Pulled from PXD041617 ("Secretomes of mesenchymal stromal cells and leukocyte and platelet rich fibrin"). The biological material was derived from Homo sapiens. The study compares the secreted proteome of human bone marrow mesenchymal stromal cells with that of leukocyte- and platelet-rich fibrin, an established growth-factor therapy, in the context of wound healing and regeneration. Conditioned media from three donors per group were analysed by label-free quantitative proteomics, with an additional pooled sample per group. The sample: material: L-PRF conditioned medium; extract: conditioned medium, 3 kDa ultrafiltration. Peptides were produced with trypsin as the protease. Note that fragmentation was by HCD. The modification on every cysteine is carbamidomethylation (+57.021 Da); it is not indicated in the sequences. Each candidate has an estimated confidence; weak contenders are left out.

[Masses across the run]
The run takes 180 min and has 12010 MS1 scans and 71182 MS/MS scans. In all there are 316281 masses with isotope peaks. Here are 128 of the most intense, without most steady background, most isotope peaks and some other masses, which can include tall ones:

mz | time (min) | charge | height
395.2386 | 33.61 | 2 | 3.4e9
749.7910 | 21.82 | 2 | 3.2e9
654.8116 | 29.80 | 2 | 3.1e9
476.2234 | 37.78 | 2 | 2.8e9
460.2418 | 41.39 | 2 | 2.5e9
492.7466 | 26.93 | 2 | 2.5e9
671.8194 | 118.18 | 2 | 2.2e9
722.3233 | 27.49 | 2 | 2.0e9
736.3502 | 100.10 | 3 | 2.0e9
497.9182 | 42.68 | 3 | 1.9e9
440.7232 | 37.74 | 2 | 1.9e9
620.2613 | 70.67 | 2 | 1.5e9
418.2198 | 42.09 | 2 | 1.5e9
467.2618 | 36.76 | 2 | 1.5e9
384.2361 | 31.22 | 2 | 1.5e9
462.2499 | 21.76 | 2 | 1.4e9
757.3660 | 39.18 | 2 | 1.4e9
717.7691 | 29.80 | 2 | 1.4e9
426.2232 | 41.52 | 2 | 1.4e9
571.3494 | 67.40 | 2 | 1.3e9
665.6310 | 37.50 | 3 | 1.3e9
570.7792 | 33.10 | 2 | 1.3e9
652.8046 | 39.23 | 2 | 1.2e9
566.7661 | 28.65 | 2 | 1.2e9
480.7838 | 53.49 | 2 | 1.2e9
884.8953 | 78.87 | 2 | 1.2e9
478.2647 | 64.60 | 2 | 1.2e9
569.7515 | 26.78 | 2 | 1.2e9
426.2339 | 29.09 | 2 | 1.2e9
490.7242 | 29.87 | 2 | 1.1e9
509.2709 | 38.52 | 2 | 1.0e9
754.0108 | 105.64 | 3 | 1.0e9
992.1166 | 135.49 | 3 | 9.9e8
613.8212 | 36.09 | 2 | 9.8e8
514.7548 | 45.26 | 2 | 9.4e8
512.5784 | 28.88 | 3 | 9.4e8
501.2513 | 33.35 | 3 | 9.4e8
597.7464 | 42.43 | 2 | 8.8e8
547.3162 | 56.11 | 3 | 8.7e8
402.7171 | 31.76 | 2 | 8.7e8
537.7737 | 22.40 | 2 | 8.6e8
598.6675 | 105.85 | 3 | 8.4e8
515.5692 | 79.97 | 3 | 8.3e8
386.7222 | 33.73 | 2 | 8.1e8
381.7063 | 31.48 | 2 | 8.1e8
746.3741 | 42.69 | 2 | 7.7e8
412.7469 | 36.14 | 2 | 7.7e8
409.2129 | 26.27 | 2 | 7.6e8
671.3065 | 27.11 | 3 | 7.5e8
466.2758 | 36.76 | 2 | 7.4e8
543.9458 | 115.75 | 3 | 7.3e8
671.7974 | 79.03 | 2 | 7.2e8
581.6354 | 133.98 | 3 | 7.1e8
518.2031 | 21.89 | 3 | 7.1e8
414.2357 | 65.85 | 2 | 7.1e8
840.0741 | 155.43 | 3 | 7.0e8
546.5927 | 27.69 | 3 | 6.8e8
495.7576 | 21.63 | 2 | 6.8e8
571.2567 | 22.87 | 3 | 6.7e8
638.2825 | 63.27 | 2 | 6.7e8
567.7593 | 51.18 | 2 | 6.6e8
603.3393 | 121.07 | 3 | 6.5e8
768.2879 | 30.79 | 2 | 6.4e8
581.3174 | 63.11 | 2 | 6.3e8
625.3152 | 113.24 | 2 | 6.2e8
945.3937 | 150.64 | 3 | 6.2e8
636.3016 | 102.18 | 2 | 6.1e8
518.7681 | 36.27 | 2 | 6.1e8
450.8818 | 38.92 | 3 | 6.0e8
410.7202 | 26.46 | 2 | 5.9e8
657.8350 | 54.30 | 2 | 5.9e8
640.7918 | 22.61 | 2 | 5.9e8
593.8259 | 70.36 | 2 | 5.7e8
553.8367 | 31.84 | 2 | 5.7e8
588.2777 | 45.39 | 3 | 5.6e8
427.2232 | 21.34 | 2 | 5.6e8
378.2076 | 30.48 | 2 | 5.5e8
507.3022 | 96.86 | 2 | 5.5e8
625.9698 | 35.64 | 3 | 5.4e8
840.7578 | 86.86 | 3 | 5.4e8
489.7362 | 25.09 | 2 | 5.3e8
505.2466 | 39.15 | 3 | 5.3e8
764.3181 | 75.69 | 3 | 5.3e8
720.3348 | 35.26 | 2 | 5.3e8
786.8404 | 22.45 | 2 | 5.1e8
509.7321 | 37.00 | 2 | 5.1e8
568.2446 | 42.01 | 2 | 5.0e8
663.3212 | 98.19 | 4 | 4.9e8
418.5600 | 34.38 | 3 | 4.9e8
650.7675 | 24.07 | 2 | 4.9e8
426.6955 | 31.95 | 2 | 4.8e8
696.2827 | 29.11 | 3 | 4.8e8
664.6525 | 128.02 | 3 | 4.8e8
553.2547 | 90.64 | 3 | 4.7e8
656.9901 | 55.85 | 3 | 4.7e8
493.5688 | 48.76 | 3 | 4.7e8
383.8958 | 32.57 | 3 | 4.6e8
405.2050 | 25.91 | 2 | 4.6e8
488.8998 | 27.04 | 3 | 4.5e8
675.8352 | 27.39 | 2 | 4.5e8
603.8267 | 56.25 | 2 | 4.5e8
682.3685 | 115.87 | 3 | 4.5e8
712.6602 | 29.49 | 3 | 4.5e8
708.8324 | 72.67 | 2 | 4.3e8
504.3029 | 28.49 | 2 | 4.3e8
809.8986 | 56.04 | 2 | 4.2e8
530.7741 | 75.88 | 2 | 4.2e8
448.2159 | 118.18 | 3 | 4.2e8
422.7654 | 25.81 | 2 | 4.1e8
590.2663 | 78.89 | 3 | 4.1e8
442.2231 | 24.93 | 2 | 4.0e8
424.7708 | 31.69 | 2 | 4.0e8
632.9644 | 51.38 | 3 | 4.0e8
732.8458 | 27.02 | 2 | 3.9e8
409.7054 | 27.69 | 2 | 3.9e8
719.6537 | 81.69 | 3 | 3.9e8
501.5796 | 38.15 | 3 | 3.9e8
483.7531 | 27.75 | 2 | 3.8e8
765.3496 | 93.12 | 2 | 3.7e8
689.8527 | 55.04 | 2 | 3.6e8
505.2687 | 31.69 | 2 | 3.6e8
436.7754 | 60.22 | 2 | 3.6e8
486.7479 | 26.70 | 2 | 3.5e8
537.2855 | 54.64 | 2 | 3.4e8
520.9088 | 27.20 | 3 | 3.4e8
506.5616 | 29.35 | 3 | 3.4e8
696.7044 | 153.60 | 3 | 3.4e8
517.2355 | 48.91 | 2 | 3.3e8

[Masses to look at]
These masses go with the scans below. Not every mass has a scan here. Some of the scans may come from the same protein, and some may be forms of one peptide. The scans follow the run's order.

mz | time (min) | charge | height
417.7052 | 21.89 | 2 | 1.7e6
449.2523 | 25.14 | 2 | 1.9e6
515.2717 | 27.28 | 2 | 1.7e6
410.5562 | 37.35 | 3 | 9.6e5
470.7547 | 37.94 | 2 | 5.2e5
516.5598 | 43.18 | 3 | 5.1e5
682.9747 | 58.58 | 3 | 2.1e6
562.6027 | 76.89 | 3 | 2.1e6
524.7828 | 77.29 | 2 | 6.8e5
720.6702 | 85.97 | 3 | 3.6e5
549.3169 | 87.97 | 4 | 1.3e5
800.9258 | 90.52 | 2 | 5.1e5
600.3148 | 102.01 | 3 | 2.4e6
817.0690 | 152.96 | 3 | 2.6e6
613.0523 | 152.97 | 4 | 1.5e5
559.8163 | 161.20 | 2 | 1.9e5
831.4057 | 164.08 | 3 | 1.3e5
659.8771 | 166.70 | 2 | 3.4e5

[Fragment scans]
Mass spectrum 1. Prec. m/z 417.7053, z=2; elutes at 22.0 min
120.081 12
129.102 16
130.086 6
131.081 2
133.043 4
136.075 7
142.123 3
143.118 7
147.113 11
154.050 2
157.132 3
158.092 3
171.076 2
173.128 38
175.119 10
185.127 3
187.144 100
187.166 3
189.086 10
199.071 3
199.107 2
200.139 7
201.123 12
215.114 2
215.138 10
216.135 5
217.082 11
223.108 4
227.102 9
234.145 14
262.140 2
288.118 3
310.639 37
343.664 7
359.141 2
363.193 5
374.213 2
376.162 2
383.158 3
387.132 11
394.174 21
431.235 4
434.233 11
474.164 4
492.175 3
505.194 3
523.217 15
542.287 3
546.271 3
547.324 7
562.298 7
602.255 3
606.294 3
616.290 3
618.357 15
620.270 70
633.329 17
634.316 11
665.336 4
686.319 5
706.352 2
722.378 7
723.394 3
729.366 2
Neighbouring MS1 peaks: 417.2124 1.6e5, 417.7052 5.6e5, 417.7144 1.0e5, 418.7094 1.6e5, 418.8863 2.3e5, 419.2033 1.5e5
Annotation: 147.11 y1; 234.15 y2; 394.17 y3; 523.22 y4; 620.27 y5; 310.64 y5++; 215.14 b2; 129.10 y1-H2O; 130.09 y1-NH3; 216.14 y2-H2O; 376.16 y3-H2O; 602.26 y5-H2O; 187.14 a2; 199.11 internal PE-CO; 227.10 internal PE; 387.13 internal PEC; 474.16 internal PECS; 133.04 imm C(cam)
Suggested sequence: TLPECSK
Estimated probability: 85%
Protein: Afamin (AFM, P43652)

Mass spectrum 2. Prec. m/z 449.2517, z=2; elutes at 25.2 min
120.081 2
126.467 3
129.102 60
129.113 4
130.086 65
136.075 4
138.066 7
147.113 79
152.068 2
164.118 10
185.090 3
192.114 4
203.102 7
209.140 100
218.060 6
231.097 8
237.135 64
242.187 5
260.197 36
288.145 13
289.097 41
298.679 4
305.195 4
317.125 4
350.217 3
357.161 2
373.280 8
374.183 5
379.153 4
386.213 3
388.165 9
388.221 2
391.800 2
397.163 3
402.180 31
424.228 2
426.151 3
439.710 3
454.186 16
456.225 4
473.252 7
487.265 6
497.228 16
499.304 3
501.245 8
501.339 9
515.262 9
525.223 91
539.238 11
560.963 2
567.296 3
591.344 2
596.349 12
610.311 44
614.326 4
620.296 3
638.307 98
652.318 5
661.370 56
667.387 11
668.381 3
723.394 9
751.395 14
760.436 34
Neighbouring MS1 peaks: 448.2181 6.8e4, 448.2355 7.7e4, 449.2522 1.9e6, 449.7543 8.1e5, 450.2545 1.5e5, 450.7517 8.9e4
Annotation: 147.11 y1; 260.20 y2; 373.28 y3; 501.34 y5; 661.37 y6; 760.44 y7; 237.14 b2; 397.16 b3; 454.19 b4; 525.22 b5; 638.31 b6; 751.40 b7; 129.10 y1-H2O; 130.09 y1-NH3; 242.19 y2-H2O; 379.15 b3-H2O; 620.30 b6-H2O; 209.14 a2; 497.23 a5; 610.31 a6; 723.39 a7; 218.06 internal CG; 289.10 internal CGA; 317.13 internal VCG; 388.17 internal VCGA; 402.18 internal CGAL
Suggested sequence: HVCGALLK
Estimated probability: 99%
Protein: Afamin (AFM, P43652)

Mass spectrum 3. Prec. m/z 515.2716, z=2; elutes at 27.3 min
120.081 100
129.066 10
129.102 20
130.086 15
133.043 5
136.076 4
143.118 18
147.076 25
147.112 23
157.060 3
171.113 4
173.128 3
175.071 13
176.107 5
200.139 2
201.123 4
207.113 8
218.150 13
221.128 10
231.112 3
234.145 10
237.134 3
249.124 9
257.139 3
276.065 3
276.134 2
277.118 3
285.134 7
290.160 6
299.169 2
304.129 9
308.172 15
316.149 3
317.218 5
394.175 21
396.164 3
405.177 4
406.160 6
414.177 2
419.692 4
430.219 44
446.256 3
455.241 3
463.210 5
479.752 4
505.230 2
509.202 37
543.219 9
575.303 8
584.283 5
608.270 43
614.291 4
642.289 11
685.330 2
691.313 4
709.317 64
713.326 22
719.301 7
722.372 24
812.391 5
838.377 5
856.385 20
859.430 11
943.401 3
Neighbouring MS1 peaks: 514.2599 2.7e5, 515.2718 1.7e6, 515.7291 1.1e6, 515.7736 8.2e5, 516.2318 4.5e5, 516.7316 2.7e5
Annotation: 147.11 y1; 218.15 y2; 317.22 y3; 446.26 y4; 575.30 y5; 722.37 y6; 859.43 y7; 430.22 y7++; 479.75 y8++; 171.11 b2; 308.17 b3; 455.24 b4; 584.28 b5; 713.33 b6; 812.39 b7; 129.10 y1-H2O; 130.09 y1-NH3; 200.14 y2-H2O; 201.12 y2-NH3; 290.16 b3-H2O; 143.12 a2; 685.33 a6; 237.13 internal VH; 249.12 internal FE-CO; 257.14 internal HF-CO; 277.12 internal FE; 285.13 internal HF; 396.16 internal HFE-H2O; 406.16 internal FEE; 414.18 internal HFE; 505.23 internal FEEV; 543.22 internal HFEE; 120.08 imm F
Suggested sequence: AVHFEEVAK
Estimated probability: 99%
Protein: Afamin (AFM, P43652)

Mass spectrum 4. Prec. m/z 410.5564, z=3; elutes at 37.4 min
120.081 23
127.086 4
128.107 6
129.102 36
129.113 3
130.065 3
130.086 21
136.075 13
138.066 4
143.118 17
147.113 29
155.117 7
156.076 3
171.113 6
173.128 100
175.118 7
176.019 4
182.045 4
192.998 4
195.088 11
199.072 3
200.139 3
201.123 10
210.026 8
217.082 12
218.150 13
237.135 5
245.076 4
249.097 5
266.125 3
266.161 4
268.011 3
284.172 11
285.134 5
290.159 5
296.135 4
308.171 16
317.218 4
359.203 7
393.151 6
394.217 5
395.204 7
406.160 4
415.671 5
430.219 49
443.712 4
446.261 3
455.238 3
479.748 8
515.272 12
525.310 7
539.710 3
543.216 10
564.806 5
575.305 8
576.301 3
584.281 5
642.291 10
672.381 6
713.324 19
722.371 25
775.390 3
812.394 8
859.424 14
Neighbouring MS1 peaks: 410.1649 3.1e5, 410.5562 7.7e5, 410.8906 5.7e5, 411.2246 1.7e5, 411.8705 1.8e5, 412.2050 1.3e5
Compared with scan 3, this peptide measures about 200.12 Da heavier. Shared peaks include scan 3's y2, y3, y4, y5, y6, y7, y7++ and y8++.
Annotation: 147.11 y1; 218.15 y2; 317.22 y3; 446.26 y4; 575.31 y5; 722.37 y6; 859.42 y7; 430.22 y7++; 479.75 y8++; 515.27 y9++; 564.81 y10++; 201.12 b2; 129.10 y1-H2O; 130.09 y1-NH3; 200.14 y2-H2O; 173.13 a2; 143.12 internal VA-CO; 171.11 internal VA; 237.14 internal VH; 285.13 internal HF; 308.17 internal AVH; 406.16 internal FEE; 455.24 internal AVHF; 543.22 internal HFEE; 120.08 imm F
Suggested sequence: TVAVHFEEVAK
Estimated probability: 99%
Protein: Afamin (AFM, P43652)

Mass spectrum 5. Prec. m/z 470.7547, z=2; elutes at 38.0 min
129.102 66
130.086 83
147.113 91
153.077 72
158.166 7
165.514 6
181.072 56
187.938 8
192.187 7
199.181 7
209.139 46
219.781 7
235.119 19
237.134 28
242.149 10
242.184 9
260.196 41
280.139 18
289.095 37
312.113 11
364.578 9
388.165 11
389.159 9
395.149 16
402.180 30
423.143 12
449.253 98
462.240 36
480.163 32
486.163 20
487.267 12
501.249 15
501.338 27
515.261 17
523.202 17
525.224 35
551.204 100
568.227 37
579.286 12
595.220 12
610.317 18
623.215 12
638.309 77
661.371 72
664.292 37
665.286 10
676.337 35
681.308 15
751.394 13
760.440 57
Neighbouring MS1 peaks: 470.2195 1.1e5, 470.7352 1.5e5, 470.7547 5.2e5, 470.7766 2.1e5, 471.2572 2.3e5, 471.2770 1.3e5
Relative to scan 2, this peptide measures about 43.01 Da heavier. Recurring here: that scan's y1, y2, y5, y6 and y7. Shifted by that mass: scan 2's b2 to 280.14, b5 to 568.23, b6 to 681.31.
Annotation: 147.11 y1; 260.20 y2; 501.34 y5; 661.37 y6; 760.44 y7; 181.07 b1; 280.14 b2; 568.23 b5; 681.31 b6; 129.10 y1-H2O; 130.09 y1-NH3; 242.18 y2-H2O; 153.08 a1; 462.24 prec-NH3++; 242.15 internal GAL; 289.10 internal CGA; 388.17 internal VCGA; 402.18 internal CGAL
Suggested sequence: (carb)-HVCGALLK
Estimated probability: 90%
Protein: Afamin (AFM, P43652)

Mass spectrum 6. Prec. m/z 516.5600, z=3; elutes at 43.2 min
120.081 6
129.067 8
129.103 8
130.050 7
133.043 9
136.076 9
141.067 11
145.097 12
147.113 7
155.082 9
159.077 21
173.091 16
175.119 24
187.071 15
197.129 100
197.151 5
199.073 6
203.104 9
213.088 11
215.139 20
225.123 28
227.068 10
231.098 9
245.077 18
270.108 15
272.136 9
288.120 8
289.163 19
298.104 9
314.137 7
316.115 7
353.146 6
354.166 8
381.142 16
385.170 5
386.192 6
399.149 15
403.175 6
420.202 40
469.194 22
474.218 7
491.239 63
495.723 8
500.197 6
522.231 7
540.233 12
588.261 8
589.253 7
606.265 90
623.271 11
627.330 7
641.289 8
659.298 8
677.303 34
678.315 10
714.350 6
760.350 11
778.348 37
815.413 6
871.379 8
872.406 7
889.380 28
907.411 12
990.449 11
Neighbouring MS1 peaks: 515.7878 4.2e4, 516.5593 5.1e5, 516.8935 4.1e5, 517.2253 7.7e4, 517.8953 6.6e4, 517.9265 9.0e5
Annotation: 175.12 y1; 289.16 y2; 420.20 y3; 491.24 y4; 606.27 y5; 677.30 y6; 778.35 y7; 907.41 y8; 990.45 y9; 495.72 y9++; 641.29 b6; 871.38 b8; 272.14 y2-NH3; 403.18 y3-NH3; 474.22 y4-NH3; 588.26 y5-H2O; 659.30 y6-H2O; 760.35 y7-H2O; 889.38 y8-H2O; 522.23 y10-H2O++; 225.12 b2-H2O; 354.17 b3-H2O; 469.19 b4-H2O; 540.23 b5-H2O; 623.27 b6-H2O; 215.14 a2; 145.10 internal TA-CO; 155.08 internal AT(-h2o); 159.08 internal DA-CO; 173.09 internal TA; 187.07 internal DA; 203.10 internal ET-CO; 213.09 internal T(-h2o)E; 227.07 internal ED-H2O; 231.10 internal ET; 245.08 internal ED; 270.11 internal DAT(-h2o); 288.12 internal TAD; 298.10 internal EDA-H2O; 314.14 internal T(-h2o)ET; 316.12 internal EDA; 385.17 internal AT(-h2o)ET; 399.15 internal EDAT(-h2o)
Suggested sequence: ELEDAT(-h2o)ETADAMNR
Estimated probability: 45%
Runners-up: ELEDATE(-h2o)TADAMNR - 25%; ELEDATET(-h2o)ADAMNR - 5%; ELED(-h2o)ATETADAMNR - 5%
Protein: Myosin-9 (MYH9, P35579)

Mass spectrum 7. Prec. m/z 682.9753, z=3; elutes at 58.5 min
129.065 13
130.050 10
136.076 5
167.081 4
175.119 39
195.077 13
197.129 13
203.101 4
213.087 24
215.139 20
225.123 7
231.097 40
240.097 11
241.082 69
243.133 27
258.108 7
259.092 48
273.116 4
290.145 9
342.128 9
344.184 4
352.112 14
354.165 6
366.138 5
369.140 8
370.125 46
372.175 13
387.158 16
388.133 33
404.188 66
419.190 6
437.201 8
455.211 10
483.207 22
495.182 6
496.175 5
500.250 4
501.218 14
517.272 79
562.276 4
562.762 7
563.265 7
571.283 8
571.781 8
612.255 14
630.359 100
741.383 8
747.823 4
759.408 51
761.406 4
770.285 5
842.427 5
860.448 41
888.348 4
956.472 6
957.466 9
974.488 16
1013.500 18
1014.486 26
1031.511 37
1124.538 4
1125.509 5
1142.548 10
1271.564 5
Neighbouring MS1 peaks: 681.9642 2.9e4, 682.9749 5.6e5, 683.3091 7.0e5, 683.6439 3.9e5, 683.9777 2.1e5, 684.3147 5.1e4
Annotation: 175.12 y1; 290.15 y2; 404.19 y3; 517.27 y4; 630.36 y5; 860.45 y7; 974.49 y8; 1031.51 y9; 259.09 b2; 388.13 b3; 501.22 b4; 888.35 b7; 273.12 y2-NH3; 387.16 y3-NH3; 500.25 y4-NH3; 741.38 y6-H2O; 956.47 y8-H2O; 957.47 y8-NH3; 1013.50 y9-H2O; 1014.49 y9-NH3; 1142.55 y10-NH3; 571.28 y10-H2O++; 241.08 b2-H2O; 370.13 b3-H2O; 483.21 b4-H2O; 612.26 b5-H2O; 231.10 a2; 215.14 internal EL-CO; 225.12 internal EL-H2O; 240.10 internal EQ-H2O; 243.13 internal EL; 258.11 internal EQ; 344.18 internal TEL; 354.17 internal EEL-H2O; 372.18 internal EEL; 571.78 y10-H2O++ 13C
Suggested sequence: EEELEEEQGNTELINDR
Estimated probability: 99%
Protein: Myosin-9 (MYH9, P35579)

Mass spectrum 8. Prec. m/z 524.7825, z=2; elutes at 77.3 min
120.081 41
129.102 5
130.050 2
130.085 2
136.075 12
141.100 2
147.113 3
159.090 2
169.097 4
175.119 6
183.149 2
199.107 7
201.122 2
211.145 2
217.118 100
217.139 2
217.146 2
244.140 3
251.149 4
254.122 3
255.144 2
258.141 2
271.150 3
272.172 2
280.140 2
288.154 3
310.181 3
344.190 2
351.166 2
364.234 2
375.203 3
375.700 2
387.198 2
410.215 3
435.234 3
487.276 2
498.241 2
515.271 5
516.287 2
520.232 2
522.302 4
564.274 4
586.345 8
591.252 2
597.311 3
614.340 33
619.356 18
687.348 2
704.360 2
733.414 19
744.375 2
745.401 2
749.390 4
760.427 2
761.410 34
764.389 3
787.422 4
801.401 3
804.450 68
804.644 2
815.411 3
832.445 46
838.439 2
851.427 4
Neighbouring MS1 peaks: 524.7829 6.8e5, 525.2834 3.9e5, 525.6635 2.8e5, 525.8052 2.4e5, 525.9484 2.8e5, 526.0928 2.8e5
Annotation: 217.12 y2; 288.15 y3; 271.15 b2; 515.27 b4; 258.14 b4++; 614.34 b5; 761.41 b6; 832.45 b7; 199.11 y2-H2O; 516.29 y5-H2O; 254.12 b2-NH3; 498.24 b4-NH3; 597.31 b5-NH3; 744.38 b6-NH3; 815.41 b7-NH3; 487.28 a4; 586.35 a5; 733.41 a6; 804.45 a7; 141.10 internal AP-CO; 169.10 internal AP; 120.08 imm F
Suggested sequence: RNPFVFAPT
Estimated probability: 98%
Protein: Afamin (AFM, P43652)

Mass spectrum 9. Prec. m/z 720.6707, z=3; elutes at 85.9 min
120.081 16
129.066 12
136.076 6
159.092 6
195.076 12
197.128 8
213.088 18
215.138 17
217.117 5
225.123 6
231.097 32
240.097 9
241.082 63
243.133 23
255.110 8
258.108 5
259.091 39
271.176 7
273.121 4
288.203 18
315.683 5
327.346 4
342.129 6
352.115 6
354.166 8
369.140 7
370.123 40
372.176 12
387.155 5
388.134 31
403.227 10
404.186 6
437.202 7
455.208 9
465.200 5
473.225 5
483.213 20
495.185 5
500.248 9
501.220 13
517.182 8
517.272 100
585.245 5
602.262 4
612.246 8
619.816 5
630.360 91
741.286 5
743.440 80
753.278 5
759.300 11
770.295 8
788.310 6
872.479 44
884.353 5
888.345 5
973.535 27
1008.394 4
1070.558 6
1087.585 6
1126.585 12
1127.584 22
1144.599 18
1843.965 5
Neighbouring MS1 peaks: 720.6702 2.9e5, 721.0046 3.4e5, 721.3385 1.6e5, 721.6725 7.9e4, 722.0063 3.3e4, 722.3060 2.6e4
Compared with scan 7, this peptide measures about 113.09 Da heavier. Shared peaks include scan 7's y3, y4 and y5. Moved by the same mass: scan 7's b2 to 372.18 (b3 here), b3 to 501.22 (b4 here).
Annotation: 404.19 y3; 517.27 y4; 630.36 y5; 315.68 y5++; 243.13 b2; 372.18 b3; 501.22 b4; 273.12 y2-NH3; 387.16 y3-NH3; 500.25 y4-NH3; 225.12 b2-H2O; 354.17 b3-H2O; 483.21 b4-H2O; 215.14 a2; 473.23 a4; 370.12 internal EEE-H2O; 388.13 internal EEE
Suggested sequence: LEEELEEEQGNTELINDR
Estimated probability: 90%
Protein: Myosin-9 (MYH9, P35579)

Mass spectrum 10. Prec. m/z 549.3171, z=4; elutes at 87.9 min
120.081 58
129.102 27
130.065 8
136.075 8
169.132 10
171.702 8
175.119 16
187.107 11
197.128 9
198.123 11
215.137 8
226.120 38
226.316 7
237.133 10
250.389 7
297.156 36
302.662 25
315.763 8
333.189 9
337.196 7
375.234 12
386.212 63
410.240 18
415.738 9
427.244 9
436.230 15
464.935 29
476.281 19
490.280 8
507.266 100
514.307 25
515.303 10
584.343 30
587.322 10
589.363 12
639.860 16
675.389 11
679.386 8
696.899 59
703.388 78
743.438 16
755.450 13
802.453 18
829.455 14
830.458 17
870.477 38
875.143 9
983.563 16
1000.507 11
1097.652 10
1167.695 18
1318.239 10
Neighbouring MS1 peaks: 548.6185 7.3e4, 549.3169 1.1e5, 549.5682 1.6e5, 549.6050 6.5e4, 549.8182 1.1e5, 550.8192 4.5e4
Annotation: 175.12 y1; 386.21 y4; 514.31 y5; 755.45 y7; 870.48 y8; 983.56 y9; 584.34 y11++; 696.90 y13++; 464.94 y13+++; 490.28 y20++++; 237.13 b2; 436.23 b5; 507.27 b6; 302.66 b7++; 703.39 b8; 802.45 b9; 639.86 y12-NH3++; 675.39 a8; 169.13 internal PV-CO; 197.13 internal PV; 198.12 internal PQ-CO; 226.12 internal PQ; 297.16 internal PQA; 410.24 internal PQAL
Suggested sequence: HVGAAAPVVPQALIDQLKPGGR
Estimated probability: 99%
Protein: Protein-L-isoaspartate(D-aspartate) O-methyltransferase (PCMT1, P22061)

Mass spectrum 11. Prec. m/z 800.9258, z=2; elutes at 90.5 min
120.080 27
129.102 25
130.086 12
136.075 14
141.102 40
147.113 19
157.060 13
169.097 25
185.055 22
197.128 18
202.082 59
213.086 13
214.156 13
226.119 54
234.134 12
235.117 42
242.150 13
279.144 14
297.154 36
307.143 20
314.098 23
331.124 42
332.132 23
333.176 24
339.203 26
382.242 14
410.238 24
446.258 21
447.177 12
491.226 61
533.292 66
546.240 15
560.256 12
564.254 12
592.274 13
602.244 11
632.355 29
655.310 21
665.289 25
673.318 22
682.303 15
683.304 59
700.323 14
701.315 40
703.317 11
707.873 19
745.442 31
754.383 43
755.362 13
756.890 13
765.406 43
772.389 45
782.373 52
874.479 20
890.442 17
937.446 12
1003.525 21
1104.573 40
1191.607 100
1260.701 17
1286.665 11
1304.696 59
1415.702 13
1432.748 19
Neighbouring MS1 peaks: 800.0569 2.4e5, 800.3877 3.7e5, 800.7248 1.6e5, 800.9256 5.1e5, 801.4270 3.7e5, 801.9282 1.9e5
Annotation: 147.11 y1; 333.18 y3; 446.26 y4; 533.29 y5; 632.36 y6; 745.44 y7; 874.48 y8; 1003.53 y9; 1104.57 y10; 1191.61 y11; 1304.70 y12; 1432.75 y13; 765.41 y14++; 169.10 b2; 297.15 b3; 410.24 b4; 129.10 y1-H2O; 130.09 y1-NH3; 1286.67 y12-H2O; 707.87 y13-H2O++; 756.89 y14-NH3++; 279.14 b3-H2O; 141.10 a2; 382.24 a4; 214.16 internal QL-CO; 226.12 internal PQ; 242.15 internal QL; 339.20 internal PQL
Suggested sequence: APQLSTEELVSLGEK
Estimated probability: 99%
Protein: Afamin (AFM, P43652)

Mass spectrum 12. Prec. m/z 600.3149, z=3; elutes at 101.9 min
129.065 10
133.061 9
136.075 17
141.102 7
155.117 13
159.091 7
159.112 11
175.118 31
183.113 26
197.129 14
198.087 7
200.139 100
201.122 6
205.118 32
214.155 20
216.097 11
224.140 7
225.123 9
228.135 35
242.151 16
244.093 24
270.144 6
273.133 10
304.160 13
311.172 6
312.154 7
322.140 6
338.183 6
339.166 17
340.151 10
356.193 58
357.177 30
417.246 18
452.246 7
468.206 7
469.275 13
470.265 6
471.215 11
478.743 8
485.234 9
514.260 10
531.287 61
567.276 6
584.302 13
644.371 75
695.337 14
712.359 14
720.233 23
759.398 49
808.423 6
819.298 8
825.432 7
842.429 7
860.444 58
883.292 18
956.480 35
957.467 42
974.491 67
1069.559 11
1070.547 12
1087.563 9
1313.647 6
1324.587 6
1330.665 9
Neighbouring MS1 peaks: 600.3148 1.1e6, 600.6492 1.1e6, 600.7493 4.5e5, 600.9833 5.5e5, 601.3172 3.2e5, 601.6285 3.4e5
Annotation: 175.12 y1; 304.16 y2; 417.25 y3; 531.29 y4; 644.37 y5; 759.40 y6; 860.44 y7; 974.49 y8; 1087.56 y9; 1330.67 y11; 228.14 b2; 356.19 b3; 469.28 b4; 584.30 b5; 712.36 b6; 514.26 y4-NH3; 842.43 y7-H2O; 956.48 y8-H2O; 957.47 y8-NH3; 478.74 y8-H2O++; 1069.56 y9-H2O; 1070.55 y9-NH3; 338.18 b3-H2O; 339.17 b3-NH3; 452.25 b4-NH3; 567.28 b5-NH3; 695.34 b6-NH3; 808.42 b7-NH3; 200.14 a2; 198.09 internal NT-H2O; 214.16 internal LQ-CO; 216.10 internal NT; 242.15 internal LQ; 244.09 internal DQ; 357.18 internal QID; 471.22 internal DQIN; 485.23 internal QIDQ
Suggested sequence: NLQIDQINTDLNLER
Estimated probability: 99%
Protein: Myosin-9 (MYH9, P35579)

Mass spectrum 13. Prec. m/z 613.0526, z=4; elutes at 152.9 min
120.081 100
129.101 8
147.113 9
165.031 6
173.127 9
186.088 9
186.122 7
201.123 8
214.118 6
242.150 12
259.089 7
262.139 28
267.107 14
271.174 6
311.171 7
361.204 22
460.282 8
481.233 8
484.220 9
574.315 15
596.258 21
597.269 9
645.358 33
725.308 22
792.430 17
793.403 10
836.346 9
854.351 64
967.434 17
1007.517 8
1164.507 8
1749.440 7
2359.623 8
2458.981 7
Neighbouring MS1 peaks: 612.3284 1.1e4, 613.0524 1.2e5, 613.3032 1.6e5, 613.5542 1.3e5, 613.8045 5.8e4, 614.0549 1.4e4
Annotation: 147.11 y1; 262.14 y2; 361.20 y3; 460.28 y4; 574.32 y5; 645.36 y6; 792.43 y7; 1007.52 y9; 267.11 b2; 481.23 b4; 596.26 b5; 725.31 b6; 854.35 b7; 967.43 b8; 484.22 b8++; 129.10 y1-H2O; 836.35 b7-H2O; 1164.51 b10-H2O; 173.13 internal SL-CO; 186.09 internal AN; 186.12 internal NV-CO; 201.12 internal SL; 214.12 internal NV; 242.15 internal LQ; 259.09 internal EE; 120.08 imm F
Suggested sequence: HELTDEELQSLFTNFANVVDK
Estimated probability: 99%
Protein: Afamin (AFM, P43652)

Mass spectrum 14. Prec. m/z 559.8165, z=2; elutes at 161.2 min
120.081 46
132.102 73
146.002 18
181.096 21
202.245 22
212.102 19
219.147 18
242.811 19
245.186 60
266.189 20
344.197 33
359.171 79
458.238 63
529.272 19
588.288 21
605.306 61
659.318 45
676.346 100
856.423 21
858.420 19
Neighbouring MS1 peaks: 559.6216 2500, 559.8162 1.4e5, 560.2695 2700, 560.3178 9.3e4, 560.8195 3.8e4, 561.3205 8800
Annotation: 132.10 y1; 245.19 y2; 212.10 b2; 359.17 b3; 458.24 b4; 605.31 b5; 676.35 b6; 659.32 b6-NH3; 344.20 internal PFV; 120.08 imm F
Suggested sequence: NPFVFAPTLL
Estimated probability: 99%
Protein: Afamin (AFM, P43652)

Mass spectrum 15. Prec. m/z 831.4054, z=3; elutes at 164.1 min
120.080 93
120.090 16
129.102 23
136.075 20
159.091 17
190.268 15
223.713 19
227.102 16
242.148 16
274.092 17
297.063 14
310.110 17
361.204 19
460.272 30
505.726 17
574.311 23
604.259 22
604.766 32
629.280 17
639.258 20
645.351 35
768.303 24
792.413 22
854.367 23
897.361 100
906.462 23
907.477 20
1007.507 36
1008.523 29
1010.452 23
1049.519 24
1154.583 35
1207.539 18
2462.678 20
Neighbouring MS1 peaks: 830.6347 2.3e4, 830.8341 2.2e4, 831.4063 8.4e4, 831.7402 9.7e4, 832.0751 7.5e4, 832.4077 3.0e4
Compared with scan 13, the neutral mass is about 43.01 Da heavier. Shared peaks include scan 13's y3, y4, y5, y6, y7 and y9. Moved by the same mass, divided by the ion's charge: scan 13's b5 to 639.26, b6 to 768.30, b7 to 897.36, b8 to 1010.45, b8++ to 505.73.
Annotation: 361.20 y3; 460.27 y4; 574.31 y5; 645.35 y6; 792.41 y7; 906.46 y8; 1007.51 y9; 1154.58 y10; 310.11 b2; 639.26 b5; 768.30 b6; 897.36 b7; 1010.45 b8; 505.73 b8++; 129.10 y1-H2O; 1207.54 b10-H2O; 604.26 b10-H2O++; 604.77 b10-NH3++; 242.15 internal LQ; 120.08 imm F
Suggested sequence: (carb)-HELTDEELQSLFTNFANVVDK
Estimated probability: 80%
Protein: Afamin (AFM, P43652), if the peptide is right

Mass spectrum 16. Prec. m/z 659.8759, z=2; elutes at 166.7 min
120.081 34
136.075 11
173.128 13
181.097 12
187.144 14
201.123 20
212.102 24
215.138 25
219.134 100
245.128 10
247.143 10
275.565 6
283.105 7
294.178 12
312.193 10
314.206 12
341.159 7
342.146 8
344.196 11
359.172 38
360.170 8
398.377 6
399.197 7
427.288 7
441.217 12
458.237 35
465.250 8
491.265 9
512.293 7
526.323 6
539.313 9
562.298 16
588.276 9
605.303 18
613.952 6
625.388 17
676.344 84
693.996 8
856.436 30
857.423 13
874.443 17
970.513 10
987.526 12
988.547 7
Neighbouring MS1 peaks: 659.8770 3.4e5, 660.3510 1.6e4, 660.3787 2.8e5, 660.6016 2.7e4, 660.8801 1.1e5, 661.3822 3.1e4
Relative to scan 14, this peptide measures about 200.12 Da heavier. The peaks in common include that scan's b2, b3, b4, b5 and b6.
Annotation: 219.13 y2; 212.10 b2; 359.17 b3; 458.24 b4; 605.30 b5; 676.34 b6; 874.44 b8; 987.53 b9; 201.12 y2-H2O; 314.21 y3-H2O; 427.29 y4-H2O; 625.39 y6-H2O; 341.16 b3-H2O; 342.15 b3-NH3; 441.22 b4-NH3; 588.28 b5-NH3; 856.44 b8-H2O; 857.42 b8-NH3; 187.14 internal TL-CO; 215.14 internal TL; 245.13 internal PF; 247.14 internal FV; 294.18 internal PTL-H2O; 312.19 internal PTL; 344.20 internal PFV; 465.25 internal FVFA; 491.27 internal PFVF; 526.32 internal PTLLT; 562.30 internal PFVFA; 120.08 imm F
Suggested sequence: NPFVFAPTLLTV
Estimated probability: 99%
Protein: Afamin (AFM, P43652)

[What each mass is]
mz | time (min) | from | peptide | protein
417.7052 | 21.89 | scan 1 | TLPECSK | AFM
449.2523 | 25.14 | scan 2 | HVCGALLK | AFM
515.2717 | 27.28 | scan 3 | AVHFEEVAK | AFM
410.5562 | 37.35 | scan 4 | TVAVHFEEVAK | AFM
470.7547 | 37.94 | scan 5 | (carb)-HVCGALLK | AFM
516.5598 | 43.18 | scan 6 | ELEDAT(-h2o)ETADAMNR (site uncertain) | MYH9
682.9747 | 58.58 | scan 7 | EEELEEEQGNTELINDR | MYH9
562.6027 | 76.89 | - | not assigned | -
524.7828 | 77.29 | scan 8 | RNPFVFAPT | AFM
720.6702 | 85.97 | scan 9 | LEEELEEEQGNTELINDR | MYH9
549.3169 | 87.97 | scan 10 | HVGAAAPVVPQALIDQLKPGGR | PCMT1
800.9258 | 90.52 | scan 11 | APQLSTEELVSLGEK | AFM
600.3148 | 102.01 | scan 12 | NLQIDQINTDLNLER | MYH9
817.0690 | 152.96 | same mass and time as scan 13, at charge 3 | HELTDEELQSLFTNFANVVDK | AFM
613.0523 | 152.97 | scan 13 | HELTDEELQSLFTNFANVVDK | AFM
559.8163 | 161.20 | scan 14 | NPFVFAPTLL | AFM
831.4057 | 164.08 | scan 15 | (carb)-HELTDEELQSLFTNFANVVDK (uncertain) | AFM, if the peptide is right
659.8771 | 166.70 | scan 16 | NPFVFAPTLLTV | AFM

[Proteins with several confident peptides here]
- Scans 1, 2, 3, 4, 5, 8, 11, 13, 14 and 16: 9 peptides of Afamin (AFM, P43652). These scans cover residues 82-88, 169-190, 222-229, 439-453 and 559-579 of its 599 residues. Scan 15 may belong here too.
- Scans 6, 7, 9 and 12: 4 peptides of Myosin-9 (MYH9, P35579). These scans cover residues 1734-1751, 1756-1770 and 1899-1912 of its 1960 residues.